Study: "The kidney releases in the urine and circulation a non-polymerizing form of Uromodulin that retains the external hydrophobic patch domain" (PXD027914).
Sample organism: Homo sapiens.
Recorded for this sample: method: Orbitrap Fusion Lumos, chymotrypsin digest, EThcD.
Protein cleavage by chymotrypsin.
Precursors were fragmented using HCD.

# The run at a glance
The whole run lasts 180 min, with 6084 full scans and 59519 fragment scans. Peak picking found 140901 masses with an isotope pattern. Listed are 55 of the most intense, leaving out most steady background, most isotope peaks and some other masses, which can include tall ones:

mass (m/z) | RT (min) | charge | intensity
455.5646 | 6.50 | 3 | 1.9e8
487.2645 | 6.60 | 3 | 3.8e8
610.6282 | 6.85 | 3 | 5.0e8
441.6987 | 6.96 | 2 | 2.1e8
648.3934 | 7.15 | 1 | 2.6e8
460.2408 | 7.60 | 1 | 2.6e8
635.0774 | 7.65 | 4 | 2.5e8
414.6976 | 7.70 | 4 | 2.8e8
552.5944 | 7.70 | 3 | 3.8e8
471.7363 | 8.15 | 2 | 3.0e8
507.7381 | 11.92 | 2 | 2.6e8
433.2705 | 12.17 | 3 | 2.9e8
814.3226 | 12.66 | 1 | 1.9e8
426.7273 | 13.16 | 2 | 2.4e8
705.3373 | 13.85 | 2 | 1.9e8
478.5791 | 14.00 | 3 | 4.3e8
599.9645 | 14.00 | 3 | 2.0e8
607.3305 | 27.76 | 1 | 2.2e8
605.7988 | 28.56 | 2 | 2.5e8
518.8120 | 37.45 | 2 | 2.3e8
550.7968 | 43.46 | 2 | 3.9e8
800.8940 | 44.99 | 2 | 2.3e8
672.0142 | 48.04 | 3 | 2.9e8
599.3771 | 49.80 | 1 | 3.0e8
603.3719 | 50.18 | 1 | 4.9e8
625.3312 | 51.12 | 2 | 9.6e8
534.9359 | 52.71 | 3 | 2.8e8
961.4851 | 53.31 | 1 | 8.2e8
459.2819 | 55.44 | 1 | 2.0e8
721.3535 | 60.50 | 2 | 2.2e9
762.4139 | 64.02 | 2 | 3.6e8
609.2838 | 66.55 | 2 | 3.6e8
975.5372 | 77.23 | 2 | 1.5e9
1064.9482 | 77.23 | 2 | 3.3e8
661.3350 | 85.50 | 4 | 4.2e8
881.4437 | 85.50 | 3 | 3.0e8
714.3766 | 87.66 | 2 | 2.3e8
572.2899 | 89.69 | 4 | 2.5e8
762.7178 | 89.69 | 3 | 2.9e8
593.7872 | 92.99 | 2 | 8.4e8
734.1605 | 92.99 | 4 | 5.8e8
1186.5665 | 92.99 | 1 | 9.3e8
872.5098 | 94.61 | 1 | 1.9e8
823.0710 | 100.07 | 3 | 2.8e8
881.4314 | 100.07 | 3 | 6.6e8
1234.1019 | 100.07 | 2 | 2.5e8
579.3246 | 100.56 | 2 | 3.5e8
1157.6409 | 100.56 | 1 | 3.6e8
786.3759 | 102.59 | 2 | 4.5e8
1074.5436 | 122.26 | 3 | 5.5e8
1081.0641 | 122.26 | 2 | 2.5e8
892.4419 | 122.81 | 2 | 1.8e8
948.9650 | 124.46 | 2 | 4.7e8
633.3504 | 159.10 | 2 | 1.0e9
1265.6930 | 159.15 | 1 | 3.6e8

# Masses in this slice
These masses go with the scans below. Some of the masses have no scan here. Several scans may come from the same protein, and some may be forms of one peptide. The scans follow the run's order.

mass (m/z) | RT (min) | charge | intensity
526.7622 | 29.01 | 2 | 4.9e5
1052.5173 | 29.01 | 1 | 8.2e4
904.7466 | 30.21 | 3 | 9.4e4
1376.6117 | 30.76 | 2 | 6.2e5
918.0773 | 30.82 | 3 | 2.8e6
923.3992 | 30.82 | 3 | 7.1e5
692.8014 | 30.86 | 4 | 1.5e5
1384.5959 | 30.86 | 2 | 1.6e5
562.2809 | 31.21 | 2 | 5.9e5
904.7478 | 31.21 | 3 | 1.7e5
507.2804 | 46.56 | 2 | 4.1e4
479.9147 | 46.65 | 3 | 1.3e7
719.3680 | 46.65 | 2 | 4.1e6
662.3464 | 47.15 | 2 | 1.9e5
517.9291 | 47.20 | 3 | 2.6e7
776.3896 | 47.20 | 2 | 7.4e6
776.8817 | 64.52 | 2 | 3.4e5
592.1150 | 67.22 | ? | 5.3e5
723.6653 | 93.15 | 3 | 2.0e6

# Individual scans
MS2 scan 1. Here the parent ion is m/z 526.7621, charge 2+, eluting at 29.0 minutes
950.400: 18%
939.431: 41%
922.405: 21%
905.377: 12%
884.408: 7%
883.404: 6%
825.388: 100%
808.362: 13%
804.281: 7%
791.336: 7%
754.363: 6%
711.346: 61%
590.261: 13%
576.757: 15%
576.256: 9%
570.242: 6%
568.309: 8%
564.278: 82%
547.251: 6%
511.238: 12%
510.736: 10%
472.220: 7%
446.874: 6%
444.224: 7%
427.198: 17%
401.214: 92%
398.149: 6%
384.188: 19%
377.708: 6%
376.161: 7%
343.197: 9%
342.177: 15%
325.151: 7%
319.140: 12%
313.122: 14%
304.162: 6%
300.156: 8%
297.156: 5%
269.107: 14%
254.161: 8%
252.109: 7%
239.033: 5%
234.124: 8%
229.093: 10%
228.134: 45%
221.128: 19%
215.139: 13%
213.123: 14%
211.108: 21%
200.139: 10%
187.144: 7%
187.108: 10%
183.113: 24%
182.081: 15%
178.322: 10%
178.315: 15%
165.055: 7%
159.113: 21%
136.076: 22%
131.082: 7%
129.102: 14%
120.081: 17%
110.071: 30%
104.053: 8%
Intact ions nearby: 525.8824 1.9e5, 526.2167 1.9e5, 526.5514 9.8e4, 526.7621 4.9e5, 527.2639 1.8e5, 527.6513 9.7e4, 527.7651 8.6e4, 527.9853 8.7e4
Ions assigned: 120.081 = imm(F) | 136.076 = imm(Y) | 200.139 = a2 | 211.108 = b2-NH3 | 228.134 = b2 | 229.093 = int(NN) | 254.161 = int(PR) | 304.162 = y2 | 325.151 = b3-NH3 | 342.177 = b3 | 376.161 = int(NNF) | 384.188 = y3-NH3 | 401.214 = y3 | 472.220 = b4-NH3 | 547.251 = y4-NH3 | 564.278 = y4 | 711.346 = y5 | 808.362 = y6-NH3 | 825.388 = y6 | 922.405 = y7-NH3 | 939.431 = y7
Candidate peptides: {"LNNFYPRE": "confident, 99%"}
From: Immunoglobulin kappa light chain (P0DOX7) (or a close relative)

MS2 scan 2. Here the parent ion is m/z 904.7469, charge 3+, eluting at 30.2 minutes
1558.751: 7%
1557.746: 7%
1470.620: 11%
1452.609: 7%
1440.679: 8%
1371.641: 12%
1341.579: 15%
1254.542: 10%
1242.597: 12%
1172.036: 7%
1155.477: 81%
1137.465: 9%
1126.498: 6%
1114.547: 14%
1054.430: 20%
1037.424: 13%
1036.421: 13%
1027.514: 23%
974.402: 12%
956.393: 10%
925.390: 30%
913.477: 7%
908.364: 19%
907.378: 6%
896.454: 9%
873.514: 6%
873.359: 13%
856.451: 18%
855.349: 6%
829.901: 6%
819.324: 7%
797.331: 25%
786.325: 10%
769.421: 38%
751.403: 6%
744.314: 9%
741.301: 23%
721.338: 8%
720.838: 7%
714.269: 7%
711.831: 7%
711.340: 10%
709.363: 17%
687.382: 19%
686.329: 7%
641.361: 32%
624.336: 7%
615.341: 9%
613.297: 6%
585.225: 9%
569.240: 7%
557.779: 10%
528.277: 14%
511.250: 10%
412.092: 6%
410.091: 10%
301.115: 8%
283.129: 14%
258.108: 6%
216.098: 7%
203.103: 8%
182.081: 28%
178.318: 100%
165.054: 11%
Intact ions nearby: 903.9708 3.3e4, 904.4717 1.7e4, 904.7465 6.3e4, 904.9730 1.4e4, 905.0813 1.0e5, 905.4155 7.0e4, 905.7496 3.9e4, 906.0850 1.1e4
Ions assigned: 182.081 = y1 | 216.098 = int(QS) | 258.108 = int(QE) | 283.129 = y2 | 301.115 = int(DNA) | 511.250 = b5-NH3 | 528.277 = b5 | 557.779 = b11++ | 569.240 = y10-H2O++ | 613.297 = b12-NH3++ | 624.336 = b6-NH3 | 641.361 = b6 | 686.329 = b13++ | 720.838 = b14-H2O++ | 721.338 = b14-H2O++ 13C | 751.403 = b7-H2O | 769.421 = b7 | 797.331 = y7 | 829.901 = b16++ | 856.451 = b8 | 896.454 = b9-NH3 | 907.378 = y8-H2O | 908.364 = y8-NH3 | 913.477 = b9 | 925.390 = y8 | 1027.514 = b10 | 1054.430 = y9 | 1114.547 = b11 | 1137.465 = y10-H2O | 1155.477 = y10 | 1172.036 = b22++ | 1242.597 = b12 | 1254.542 = y11 | 1341.579 = y12 | 1371.641 = b13 | 1440.679 = b14-H2O | 1452.609 = y13-H2O | 1470.620 = y13 | 1557.746 = b15 | 1558.751 = b15 13C
Candidate peptides: {"KVDNALQSGNSQESVTEQD[Dehydrated]SKDSTY": "unlikely, 30%", "KVDNALQSGNSQESVTEQDSKD[Dehydrated]STY": "unlikely, 30%", "KVDNALQSGNSQESVTEQDS[Dehydrated]KDSTY": "unlikely, 20%", "other": "unlikely, 20%"}
The peaks do not settle the modification site.
From: Immunoglobulin kappa light chain (P0DOX7) (or a close relative)

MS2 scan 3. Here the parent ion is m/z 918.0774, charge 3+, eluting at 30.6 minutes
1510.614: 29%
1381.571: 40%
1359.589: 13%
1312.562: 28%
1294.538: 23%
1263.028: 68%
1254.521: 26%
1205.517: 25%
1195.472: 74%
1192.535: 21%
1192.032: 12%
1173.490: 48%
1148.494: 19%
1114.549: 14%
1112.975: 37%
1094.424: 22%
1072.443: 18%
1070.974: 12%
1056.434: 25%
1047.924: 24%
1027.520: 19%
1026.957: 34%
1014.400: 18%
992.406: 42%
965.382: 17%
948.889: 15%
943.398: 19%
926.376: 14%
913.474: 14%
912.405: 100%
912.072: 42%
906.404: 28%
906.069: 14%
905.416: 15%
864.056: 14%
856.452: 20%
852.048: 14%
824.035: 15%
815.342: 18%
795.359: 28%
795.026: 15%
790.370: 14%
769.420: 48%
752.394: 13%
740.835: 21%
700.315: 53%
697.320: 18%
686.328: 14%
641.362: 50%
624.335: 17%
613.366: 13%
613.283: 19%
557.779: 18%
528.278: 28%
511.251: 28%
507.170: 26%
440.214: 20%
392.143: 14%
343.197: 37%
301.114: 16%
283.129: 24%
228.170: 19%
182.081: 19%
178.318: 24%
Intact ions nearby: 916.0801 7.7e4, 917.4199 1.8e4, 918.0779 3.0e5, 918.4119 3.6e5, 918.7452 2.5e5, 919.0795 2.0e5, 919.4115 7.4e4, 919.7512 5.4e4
Ions assigned: 182.081 = y1 | 228.170 = b2 | 283.129 = y2 | 301.114 = int(DNA) | 343.197 = b3 | 440.214 = b4-NH3 | 511.251 = b5-NH3 | 528.278 = b5 | 557.779 = b11++ | 613.283 = y5 | 613.366 = a6 | 624.335 = b6-NH3 | 641.362 = b6 | 686.328 = b13++ | 700.315 = y6 | 752.394 = b7-NH3 | 769.420 = b7 | 815.342 = y7 | 856.452 = b8 | 905.416 = b17++ | 912.072 = p-H2O+++ | 912.405 = p-NH3+++ | 913.474 = b9 | 926.376 = y8-NH3 | 943.398 = y8 | 948.889 = y17++ | 992.406 = y18++ | 1026.957 = b19++ | 1027.520 = b10 | 1047.924 = y19-NH3++ | 1056.434 = y19++ | 1094.424 = y9 | 1112.975 = y20++ | 1114.549 = b11 | 1148.494 = y21++ | 1192.032 = b22++ | 1192.535 = b22++ 13C | 1195.472 = y10 | 1205.517 = y22++ | 1254.521 = y23-NH3++ | 1263.028 = y23++ | 1294.538 = y11 | 1312.562 = y24++ | 1381.571 = y12 | 1510.614 = y13
Candidate peptides: {"KVDNALQSGNSQESVTEQDSKDSTY with a sodium ion in place of a proton (+21.982 Da); the site is not settled": "probable, 90%"}
From: Immunoglobulin kappa light chain (P0DOX7) (or a close relative)

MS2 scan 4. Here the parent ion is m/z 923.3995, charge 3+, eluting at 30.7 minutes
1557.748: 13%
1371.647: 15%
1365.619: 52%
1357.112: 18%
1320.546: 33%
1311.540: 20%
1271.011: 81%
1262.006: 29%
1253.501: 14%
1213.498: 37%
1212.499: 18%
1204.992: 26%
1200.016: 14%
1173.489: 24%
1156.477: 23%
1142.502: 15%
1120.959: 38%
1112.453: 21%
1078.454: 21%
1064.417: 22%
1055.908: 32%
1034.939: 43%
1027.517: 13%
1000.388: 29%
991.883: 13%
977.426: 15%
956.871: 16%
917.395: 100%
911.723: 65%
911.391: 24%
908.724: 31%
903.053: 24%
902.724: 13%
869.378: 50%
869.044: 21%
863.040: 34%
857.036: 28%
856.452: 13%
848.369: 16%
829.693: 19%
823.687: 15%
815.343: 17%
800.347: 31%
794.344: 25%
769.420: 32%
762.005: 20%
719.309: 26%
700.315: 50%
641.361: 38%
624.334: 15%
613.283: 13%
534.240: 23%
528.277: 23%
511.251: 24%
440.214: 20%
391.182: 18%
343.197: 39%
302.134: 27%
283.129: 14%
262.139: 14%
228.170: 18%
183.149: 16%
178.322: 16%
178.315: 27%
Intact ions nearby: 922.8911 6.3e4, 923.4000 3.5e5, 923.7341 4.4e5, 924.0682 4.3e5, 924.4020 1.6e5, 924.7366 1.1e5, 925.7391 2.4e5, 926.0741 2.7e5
Against scan 3, the neutral mass is about 15.97 Da heavier. Recurring here: scan 3's b6, b7, b8, b10, y2, y5, y6 and y7. Moved by the same mass, divided by the ion's charge: scan 3's b19++ to 1034.939, b22++ to 1200.016, y17++ to 956.871, y18++ to 1000.388, y19++ to 1064.417.
Ions assigned: 228.170 = b2 | 283.129 = y2 | 343.197 = b3 | 440.214 = b4-NH3 | 511.251 = b5-NH3 | 528.277 = b5 | 613.283 = y5 | 624.334 = b6-NH3 | 641.361 = b6 | 700.315 = y6 | 769.420 = b7 | 815.343 = y7 | 856.452 = b8 | 917.395 = p-H2O+++ | 956.871 = y17++ | 977.426 = b18++ | 1000.388 = y18++ | 1027.517 = b10 | 1034.939 = b19++ | 1055.908 = y19-NH3++ | 1064.417 = y19++ | 1078.454 = b20++ | 1112.453 = y20-NH3++ | 1120.959 = y20++ | 1142.502 = b21++ | 1156.477 = y21++ | 1173.489 = y10 | 1200.016 = b22++ | 1204.992 = y22-NH3++ | 1213.498 = y22++ | 1262.006 = y23-H2O++ | 1271.011 = y23++ | 1311.540 = y24-H2O++ | 1320.546 = y24++
Candidate peptides: {"KVDNALQSGNSQESVTEQDSKDSTY plus a calcium ion in place of two protons (+37.947 Da), site not determined": "probable, 90%"}
From: Immunoglobulin kappa light chain (P0DOX7) (or a close relative)

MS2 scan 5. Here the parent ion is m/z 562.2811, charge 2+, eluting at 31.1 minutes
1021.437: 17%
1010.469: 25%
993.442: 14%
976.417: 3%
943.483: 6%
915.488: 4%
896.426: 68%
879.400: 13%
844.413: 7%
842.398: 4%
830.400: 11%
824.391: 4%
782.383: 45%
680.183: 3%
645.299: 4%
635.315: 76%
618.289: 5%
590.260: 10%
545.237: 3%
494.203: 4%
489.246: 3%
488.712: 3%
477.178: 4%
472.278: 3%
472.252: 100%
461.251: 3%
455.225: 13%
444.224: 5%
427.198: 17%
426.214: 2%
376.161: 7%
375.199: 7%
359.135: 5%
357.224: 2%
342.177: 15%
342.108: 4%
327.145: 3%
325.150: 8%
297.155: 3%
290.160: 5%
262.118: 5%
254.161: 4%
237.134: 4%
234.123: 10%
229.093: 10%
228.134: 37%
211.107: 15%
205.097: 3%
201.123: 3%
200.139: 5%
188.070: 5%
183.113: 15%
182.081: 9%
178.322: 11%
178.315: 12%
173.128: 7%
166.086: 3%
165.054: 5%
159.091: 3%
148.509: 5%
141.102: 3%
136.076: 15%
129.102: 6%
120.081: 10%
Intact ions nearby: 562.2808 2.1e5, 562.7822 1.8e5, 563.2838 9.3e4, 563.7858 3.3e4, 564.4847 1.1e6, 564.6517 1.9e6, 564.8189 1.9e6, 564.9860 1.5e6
Relative to scan 1, this peptide measures about 71.04 Da heavier. The peaks in common include that scan's b2 and b3. Moved by the same mass: scan 1's y2 to 375.199 (y3 here), y3 to 472.252 (y4 here), y4 to 635.315 (y5 here), y5 to 782.383 (y6 here), y6 to 896.426 (y7 here).
Ions assigned: 120.081 = imm(F) | 136.076 = imm(Y) | 200.139 = a2 | 211.107 = b2-NH3 | 228.134 = b2 | 229.093 = int(NN) | 234.123 = int(NF-CO) | 254.161 = int(PR) | 262.118 = int(NF) | 325.150 = b3-NH3 | 342.177 = b3 | 375.199 = y3 | 376.161 = int(NNF) | 455.225 = y4-NH3 | 461.251 = a4 | 472.252 = y4 | 489.246 = b4 | 618.289 = y5-NH3 | 635.315 = y5 | 782.383 = y6 | 879.400 = y7-NH3 | 896.426 = y7 | 993.442 = y8-NH3 | 1010.469 = y8
Candidate peptides: {"LNNFYPREA": "confident, 99%"}
From: Immunoglobulin kappa light chain (P0DOX7) (or a close relative)

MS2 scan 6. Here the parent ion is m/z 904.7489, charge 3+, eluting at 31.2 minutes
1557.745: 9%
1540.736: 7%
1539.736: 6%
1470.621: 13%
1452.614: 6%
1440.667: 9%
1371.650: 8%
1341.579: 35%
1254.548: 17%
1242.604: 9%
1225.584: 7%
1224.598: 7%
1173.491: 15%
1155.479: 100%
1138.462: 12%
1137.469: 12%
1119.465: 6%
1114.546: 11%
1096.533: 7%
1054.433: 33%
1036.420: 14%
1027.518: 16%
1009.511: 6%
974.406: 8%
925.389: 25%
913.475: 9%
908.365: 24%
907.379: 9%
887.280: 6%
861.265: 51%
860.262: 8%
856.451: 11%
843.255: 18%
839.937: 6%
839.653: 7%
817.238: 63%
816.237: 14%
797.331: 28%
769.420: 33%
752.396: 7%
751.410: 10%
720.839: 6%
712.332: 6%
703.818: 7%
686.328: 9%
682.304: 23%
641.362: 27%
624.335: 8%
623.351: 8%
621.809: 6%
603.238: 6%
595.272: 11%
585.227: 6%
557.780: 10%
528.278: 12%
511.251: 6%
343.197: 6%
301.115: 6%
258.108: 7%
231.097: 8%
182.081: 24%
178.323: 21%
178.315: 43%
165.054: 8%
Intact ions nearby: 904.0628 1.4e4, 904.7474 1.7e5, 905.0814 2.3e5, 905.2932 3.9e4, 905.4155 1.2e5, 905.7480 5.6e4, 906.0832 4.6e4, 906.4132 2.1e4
Ions assigned: 182.081 = y1 | 231.097 = int(TE) | 258.108 = int(QE) | 301.115 = int(DNA) | 343.197 = b3 | 511.251 = b5-NH3 | 528.278 = b5 | 557.780 = b11++ | 595.272 = y5 | 621.809 = b12++ | 623.351 = b6-H2O | 624.335 = b6-NH3 | 641.362 = b6 | 682.304 = y6 | 686.328 = b13++ | 720.839 = b14-H2O++ | 751.410 = b7-H2O | 752.396 = b7-NH3 | 769.420 = b7 | 797.331 = y7 | 856.451 = b8 | 907.379 = y8-H2O | 908.365 = y8-NH3 | 913.475 = b9 | 925.389 = y8 | 1009.511 = b10-H2O | 1027.518 = b10 | 1054.433 = y9 | 1096.533 = b11-H2O | 1114.546 = b11 | 1137.469 = y10-H2O | 1138.462 = y10-NH3 | 1155.479 = y10 | 1224.598 = b12-H2O | 1225.584 = b12-NH3 | 1242.604 = b12 | 1254.548 = y11 | 1341.579 = y12 | 1371.650 = b13 | 1440.667 = b14-H2O | 1452.614 = y13-H2O | 1470.621 = y13 | 1539.736 = b15-H2O | 1540.736 = b15-NH3 | 1557.745 = b15
Candidate peptides: {"KVDNALQSGNSQESVTEQDSKD[Dehydrated]STY": "possible, 40%", "KVDNALQSGNSQESVTEQDSKDS[Dehydrated]TY": "unlikely, 30%", "KVDNALQSGNSQESVTEQDSKDST[Dehydrated]Y": "unlikely, 10%", "other": "unlikely, 20%"}
The peaks do not settle the modification site.
From: Immunoglobulin kappa light chain (P0DOX7) (or a close relative)

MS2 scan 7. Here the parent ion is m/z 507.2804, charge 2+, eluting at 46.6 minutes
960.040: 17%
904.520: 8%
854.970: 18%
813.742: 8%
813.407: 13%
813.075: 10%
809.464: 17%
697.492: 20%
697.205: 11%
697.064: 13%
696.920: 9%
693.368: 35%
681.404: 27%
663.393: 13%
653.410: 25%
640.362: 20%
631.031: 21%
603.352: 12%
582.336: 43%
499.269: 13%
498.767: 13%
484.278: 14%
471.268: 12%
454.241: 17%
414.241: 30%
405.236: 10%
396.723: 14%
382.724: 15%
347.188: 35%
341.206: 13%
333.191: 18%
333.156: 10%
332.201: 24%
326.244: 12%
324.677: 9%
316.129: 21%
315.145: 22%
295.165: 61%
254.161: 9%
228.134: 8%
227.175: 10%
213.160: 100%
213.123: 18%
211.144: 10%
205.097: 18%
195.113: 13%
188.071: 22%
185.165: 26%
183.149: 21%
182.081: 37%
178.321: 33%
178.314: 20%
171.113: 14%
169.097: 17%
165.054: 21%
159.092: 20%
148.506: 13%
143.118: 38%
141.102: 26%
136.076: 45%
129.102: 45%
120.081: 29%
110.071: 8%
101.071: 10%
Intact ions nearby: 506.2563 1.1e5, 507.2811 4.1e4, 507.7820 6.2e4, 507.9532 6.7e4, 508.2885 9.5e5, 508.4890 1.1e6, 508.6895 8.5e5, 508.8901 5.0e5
Ions assigned: 101.071 = imm(Q) | 159.092 = imm(W) | 205.097 = y1 | 254.161 = b2 | 315.145 = y2-H2O | 316.129 = y2-NH3 | 332.201 = b6-H2O++ | 333.156 = y2 | 341.206 = b6++ | 396.723 = b7-NH3++ | 405.236 = b7++ | 454.241 = b4 | 498.767 = p-NH3++ | 499.269 = p-NH3++ 13C | 582.336 = b5 | 653.410 = a6 | 663.393 = b6-H2O | 681.404 = b6 | 809.464 = b7
Candidate peptides: {"PREAKVQW": "confident, 99%"}
From: Immunoglobulin kappa light chain (P0DOX7) (or a close relative)

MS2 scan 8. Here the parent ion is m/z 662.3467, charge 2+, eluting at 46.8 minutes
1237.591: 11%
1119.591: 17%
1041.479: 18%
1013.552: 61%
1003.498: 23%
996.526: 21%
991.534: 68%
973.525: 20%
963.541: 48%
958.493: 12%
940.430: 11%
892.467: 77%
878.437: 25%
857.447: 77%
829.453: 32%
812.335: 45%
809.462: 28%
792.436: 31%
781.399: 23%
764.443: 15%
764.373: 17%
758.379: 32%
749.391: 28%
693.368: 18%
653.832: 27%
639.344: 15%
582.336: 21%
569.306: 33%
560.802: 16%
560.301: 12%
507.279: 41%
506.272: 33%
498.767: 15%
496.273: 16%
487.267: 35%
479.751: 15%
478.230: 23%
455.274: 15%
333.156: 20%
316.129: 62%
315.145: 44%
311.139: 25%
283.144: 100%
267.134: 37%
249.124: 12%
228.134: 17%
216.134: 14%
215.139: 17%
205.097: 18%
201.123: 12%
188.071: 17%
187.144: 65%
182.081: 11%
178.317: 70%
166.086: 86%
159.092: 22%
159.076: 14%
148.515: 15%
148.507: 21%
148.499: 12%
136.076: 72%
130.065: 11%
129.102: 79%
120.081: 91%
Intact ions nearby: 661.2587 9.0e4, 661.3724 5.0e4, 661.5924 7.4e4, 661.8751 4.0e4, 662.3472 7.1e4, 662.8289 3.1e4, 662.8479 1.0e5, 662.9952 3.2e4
Compared with scan 7, this peptide measures about 310.13 Da heavier. Recurring here: that scan's y1 and y2. Shifted by that mass, divided by the ion's charge: scan 7's b4 to 764.373 (b6 here), b5 to 892.467 (b7 here), b6 to 991.534 (b8 here), b6++ to 496.273 (b8++ here), b7 to 1119.591 (b9 here).
Ions assigned: 120.081 = imm(F) | 136.076 = imm(Y) | 159.092 = imm(W) | 205.097 = y1 | 228.134 = int(VQ) | 283.144 = a2 | 311.139 = b2 | 315.145 = y2-H2O | 316.129 = y2-NH3 | 333.156 = y2 | 487.267 = b8-H2O++ | 496.273 = b8++ | 498.767 = y8-NH3++ | 507.279 = y8++ | 560.301 = b9++ | 560.802 = b9++ 13C | 582.336 = int(PREAK) | 653.832 = p-NH3++ | 764.373 = b6 | 892.467 = b7 | 963.541 = a8 | 973.525 = b8-H2O | 991.534 = b8 | 996.526 = y8-NH3 | 1013.552 = y8 | 1119.591 = b9
Candidate peptides: {"FYPREAKVQW": "confident, 99%"}
From: Immunoglobulin kappa light chain (P0DOX7) (or a close relative)

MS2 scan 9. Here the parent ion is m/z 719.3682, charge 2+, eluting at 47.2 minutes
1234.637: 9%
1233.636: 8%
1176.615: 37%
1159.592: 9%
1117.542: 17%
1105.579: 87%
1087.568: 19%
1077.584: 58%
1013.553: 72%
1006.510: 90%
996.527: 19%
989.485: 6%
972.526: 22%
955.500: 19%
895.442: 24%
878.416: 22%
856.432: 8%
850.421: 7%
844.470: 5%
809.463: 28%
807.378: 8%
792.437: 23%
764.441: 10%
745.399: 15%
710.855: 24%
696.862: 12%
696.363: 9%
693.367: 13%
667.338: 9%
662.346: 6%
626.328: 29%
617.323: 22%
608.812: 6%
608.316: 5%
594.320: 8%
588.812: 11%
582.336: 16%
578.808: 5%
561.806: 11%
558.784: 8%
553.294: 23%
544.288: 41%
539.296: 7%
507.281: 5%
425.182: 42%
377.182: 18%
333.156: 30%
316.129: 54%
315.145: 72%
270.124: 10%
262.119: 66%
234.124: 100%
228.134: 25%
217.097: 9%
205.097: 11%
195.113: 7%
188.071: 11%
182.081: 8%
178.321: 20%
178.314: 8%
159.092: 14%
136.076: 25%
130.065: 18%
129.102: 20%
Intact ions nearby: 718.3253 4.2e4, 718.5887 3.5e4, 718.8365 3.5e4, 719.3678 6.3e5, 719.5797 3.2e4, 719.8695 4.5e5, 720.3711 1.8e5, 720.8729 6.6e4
Against scan 8, the neutral mass is about 114.04 Da heavier. The peaks in common include scan 8's y1, y2, y8 and y8++. Moved by the same mass, divided by the ion's charge: scan 8's b2 to 425.182 (b3 here), b6 to 878.416 (b7 here), b7 to 1006.510 (b8 here), b8 to 1105.579 (b9 here), b8++ to 553.294 (b9++ here).
Ions assigned: 136.076 = imm(Y) | 159.092 = imm(W) | 205.097 = y1 | 228.134 = int(VQ) | 234.124 = a2 | 262.119 = b2 | 315.145 = y2-H2O | 316.129 = y2-NH3 | 333.156 = y2 | 425.182 = b3 | 507.281 = y8++ | 544.288 = b9-H2O++ | 553.294 = b9++ | 582.336 = int(PREAK) | 588.812 = y9++ | 608.316 = b10-H2O++ | 608.812 = b10-NH3++ | 617.323 = b10++ | 662.346 = y10++ | 710.855 = p-NH3++ | 807.378 = b6 | 850.421 = a7 | 878.416 = b7 | 989.485 = b8-NH3 | 996.527 = y8-NH3 | 1006.510 = b8 | 1013.553 = y8 | 1077.584 = a9 | 1087.568 = b9-H2O | 1105.579 = b9 | 1159.592 = y9-NH3 | 1176.615 = y9 | 1233.636 = b10 | 1234.637 = b10 13C
Candidate peptides: {"NFYPREAKVQW": "confident, 99%"}
From: Immunoglobulin kappa light chain (P0DOX7) (or a close relative)

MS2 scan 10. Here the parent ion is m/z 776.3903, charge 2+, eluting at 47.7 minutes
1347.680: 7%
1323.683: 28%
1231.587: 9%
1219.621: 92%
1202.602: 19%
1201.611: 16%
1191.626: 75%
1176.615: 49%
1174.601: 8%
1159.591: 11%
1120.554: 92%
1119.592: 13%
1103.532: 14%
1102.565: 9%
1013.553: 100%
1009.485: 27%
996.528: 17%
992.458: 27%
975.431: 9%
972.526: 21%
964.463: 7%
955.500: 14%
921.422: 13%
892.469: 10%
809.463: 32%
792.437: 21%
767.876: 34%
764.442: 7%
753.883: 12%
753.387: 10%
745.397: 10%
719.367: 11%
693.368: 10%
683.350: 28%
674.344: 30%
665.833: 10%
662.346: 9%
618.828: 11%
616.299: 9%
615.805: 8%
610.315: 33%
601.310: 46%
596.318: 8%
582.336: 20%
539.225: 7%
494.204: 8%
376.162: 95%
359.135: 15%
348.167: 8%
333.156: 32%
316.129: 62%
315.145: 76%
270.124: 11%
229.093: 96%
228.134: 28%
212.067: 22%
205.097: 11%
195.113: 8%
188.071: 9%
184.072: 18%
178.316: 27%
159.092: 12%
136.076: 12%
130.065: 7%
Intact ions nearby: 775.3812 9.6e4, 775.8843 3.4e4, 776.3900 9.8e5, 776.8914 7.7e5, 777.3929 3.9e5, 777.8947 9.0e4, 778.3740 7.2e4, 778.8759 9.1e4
Relative to scan 9, the neutral mass is about 114.04 Da heavier. Recurring here: that scan's y1, y2, y8, y9 and y10++. Shifted by that mass: scan 9's b2 to 376.162 (b3 here), b3 to 539.225 (b4 here), b6 to 921.422 (b7 here), b7 to 992.458 (b8 here), b8 to 1120.554 (b9 here).
Ions assigned: 136.076 = imm(Y) | 159.092 = imm(W) | 205.097 = y1 | 212.067 = b2-NH3 | 228.134 = int(VQ) | 229.093 = b2 | 315.145 = y2-H2O | 316.129 = y2-NH3 | 333.156 = y2 | 348.167 = a3 | 359.135 = b3-NH3 | 376.162 = b3 | 539.225 = b4 | 582.336 = int(PREAK) | 601.310 = b10-H2O++ | 610.315 = b10++ | 662.346 = y10++ | 665.833 = b11-NH3++ | 674.344 = b11++ | 719.367 = y11++ | 767.876 = p-NH3++ | 921.422 = b7 | 964.463 = a8 | 975.431 = b8-NH3 | 992.458 = b8 | 996.528 = y8-NH3 | 1013.553 = y8 | 1103.532 = b9-NH3 | 1120.554 = b9 | 1159.591 = y9-NH3 | 1176.615 = y9 | 1191.626 = a10 | 1201.611 = b10-H2O | 1202.602 = b10-NH3 | 1219.621 = b10 | 1323.683 = y10 | 1347.680 = b11
Candidate peptides: {"NNFYPREAKVQW": "confident, 99%"}
From: Immunoglobulin kappa light chain (P0DOX7) (or a close relative)

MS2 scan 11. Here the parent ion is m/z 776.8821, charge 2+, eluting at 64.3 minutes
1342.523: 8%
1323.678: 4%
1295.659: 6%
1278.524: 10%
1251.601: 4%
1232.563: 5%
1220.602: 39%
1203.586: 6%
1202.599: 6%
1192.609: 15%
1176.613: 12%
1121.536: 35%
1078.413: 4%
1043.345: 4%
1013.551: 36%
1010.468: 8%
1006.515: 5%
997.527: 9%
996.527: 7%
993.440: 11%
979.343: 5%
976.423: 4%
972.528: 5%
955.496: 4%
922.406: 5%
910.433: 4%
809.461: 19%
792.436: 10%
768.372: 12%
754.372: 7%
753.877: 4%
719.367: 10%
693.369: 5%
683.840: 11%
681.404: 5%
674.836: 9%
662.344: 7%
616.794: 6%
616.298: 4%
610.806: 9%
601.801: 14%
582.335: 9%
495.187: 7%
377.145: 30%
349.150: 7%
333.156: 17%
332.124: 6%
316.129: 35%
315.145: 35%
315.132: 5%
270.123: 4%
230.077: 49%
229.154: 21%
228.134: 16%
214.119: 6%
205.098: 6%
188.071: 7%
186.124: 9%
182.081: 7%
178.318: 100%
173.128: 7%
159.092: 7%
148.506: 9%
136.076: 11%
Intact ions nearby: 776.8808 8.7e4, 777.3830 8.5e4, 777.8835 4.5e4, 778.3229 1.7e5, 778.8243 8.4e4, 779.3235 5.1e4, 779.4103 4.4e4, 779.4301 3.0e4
Relative to scan 10, this peptide measures about 0.98 Da heavier. Shared peaks include that scan's y1, y2, y8, y9, y10, y10++ and y11++. Shifted by that mass: that scan's b2 to 230.077, b3 to 377.145, b7 to 922.406, b8 to 993.440, b9 to 1121.536.
Ions assigned: 136.076 = imm(Y) | 159.092 = imm(W) | 205.098 = y1 | 228.134 = int(VQ) | 230.077 = b2 | 315.145 = y2-H2O | 316.129 = y2-NH3 | 333.156 = y2 | 349.150 = a3 | 377.145 = b3 | 582.335 = int(PREAK) | 601.801 = b10-H2O++ | 610.806 = b10++ | 662.344 = y10++ | 674.836 = b11++ | 681.404 = int(PREAKV) | 719.367 = y11++ | 768.372 = p-NH3++ | 922.406 = b7 | 976.423 = b8-NH3 | 993.440 = b8 | 996.527 = y8-NH3 | 1013.551 = y8 | 1121.536 = b9 | 1176.613 = y9 | 1192.609 = a10 | 1202.599 = b10-H2O | 1203.586 = b10-NH3 | 1220.602 = b10 | 1323.678 = y10
Candidate peptides: {"N[Deamidated]NFYPREAKVQW": "likely, 75%", "NN[Deamidated]FYPREAKVQW": "unlikely, 25%"}
The peaks do not settle the modification site.
From: Immunoglobulin kappa light chain (P0DOX7) (or a close relative)

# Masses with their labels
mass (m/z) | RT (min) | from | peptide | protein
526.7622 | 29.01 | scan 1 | LNNFYPRE | Immunoglobulin kappa light chain (P0DOX7) (or a close relative)
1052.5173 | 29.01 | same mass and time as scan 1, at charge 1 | LNNFYPRE | Immunoglobulin kappa light chain (P0DOX7) (or a close relative)
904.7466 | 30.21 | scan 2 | KVDNALQSGNSQESVTEQD[Dehydrated]SKDSTY (site uncertain) | Immunoglobulin kappa light chain (P0DOX7) (or a close relative)
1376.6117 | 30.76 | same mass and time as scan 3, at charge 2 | KVDNALQSGNSQESVTEQDSKDSTY, carrying a sodium ion in place of a proton (+21.982 Da) at an undetermined site | Immunoglobulin kappa light chain (P0DOX7) (or a close relative)
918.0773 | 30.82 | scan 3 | KVDNALQSGNSQESVTEQDSKDSTY + a sodium ion in place of a proton (+21.982 Da) (site open) | Immunoglobulin kappa light chain (P0DOX7) (or a close relative)
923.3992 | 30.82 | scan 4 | KVDNALQSGNSQESVTEQDSKDSTY plus a calcium ion in place of two protons (+37.947 Da), site not determined | Immunoglobulin kappa light chain (P0DOX7) (or a close relative)
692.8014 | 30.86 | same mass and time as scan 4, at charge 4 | KVDNALQSGNSQESVTEQDSKDSTY with a calcium ion in place of two protons (+37.947 Da) (unlocalised) | Immunoglobulin kappa light chain (P0DOX7) (or a close relative)
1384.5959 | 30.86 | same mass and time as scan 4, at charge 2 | KVDNALQSGNSQESVTEQDSKDSTY with a calcium ion in place of two protons (+37.947 Da) (unlocalised) | Immunoglobulin kappa light chain (P0DOX7) (or a close relative)
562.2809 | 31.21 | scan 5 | LNNFYPREA | Immunoglobulin kappa light chain (P0DOX7) (or a close relative)
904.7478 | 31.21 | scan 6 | KVDNALQSGNSQESVTEQDSKD[Dehydrated]STY (site uncertain) | Immunoglobulin kappa light chain (P0DOX7) (or a close relative)
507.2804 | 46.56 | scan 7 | PREAKVQW | Immunoglobulin kappa light chain (P0DOX7) (or a close relative)
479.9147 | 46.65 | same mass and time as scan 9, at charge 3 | NFYPREAKVQW | Immunoglobulin kappa light chain (P0DOX7) (or a close relative)
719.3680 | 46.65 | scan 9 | NFYPREAKVQW | Immunoglobulin kappa light chain (P0DOX7) (or a close relative)
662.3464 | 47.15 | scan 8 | FYPREAKVQW | Immunoglobulin kappa light chain (P0DOX7) (or a close relative)
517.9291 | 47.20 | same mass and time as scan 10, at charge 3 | NNFYPREAKVQW | Immunoglobulin kappa light chain (P0DOX7) (or a close relative)
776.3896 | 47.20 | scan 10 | NNFYPREAKVQW | Immunoglobulin kappa light chain (P0DOX7) (or a close relative)
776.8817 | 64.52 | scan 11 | N[Deamidated]NFYPREAKVQW (site uncertain) | Immunoglobulin kappa light chain (P0DOX7) (or a close relative)
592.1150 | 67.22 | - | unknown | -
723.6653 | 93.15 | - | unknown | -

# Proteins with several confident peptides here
- Scans 1, 2, 3, 4, 5, 6, 7, 8, 9, 10 and 11: 7 peptides of Immunoglobulin kappa light chain (P0DOX7). These scans cover residues 136-173 of its 214 residues. Each could also come from a close relative.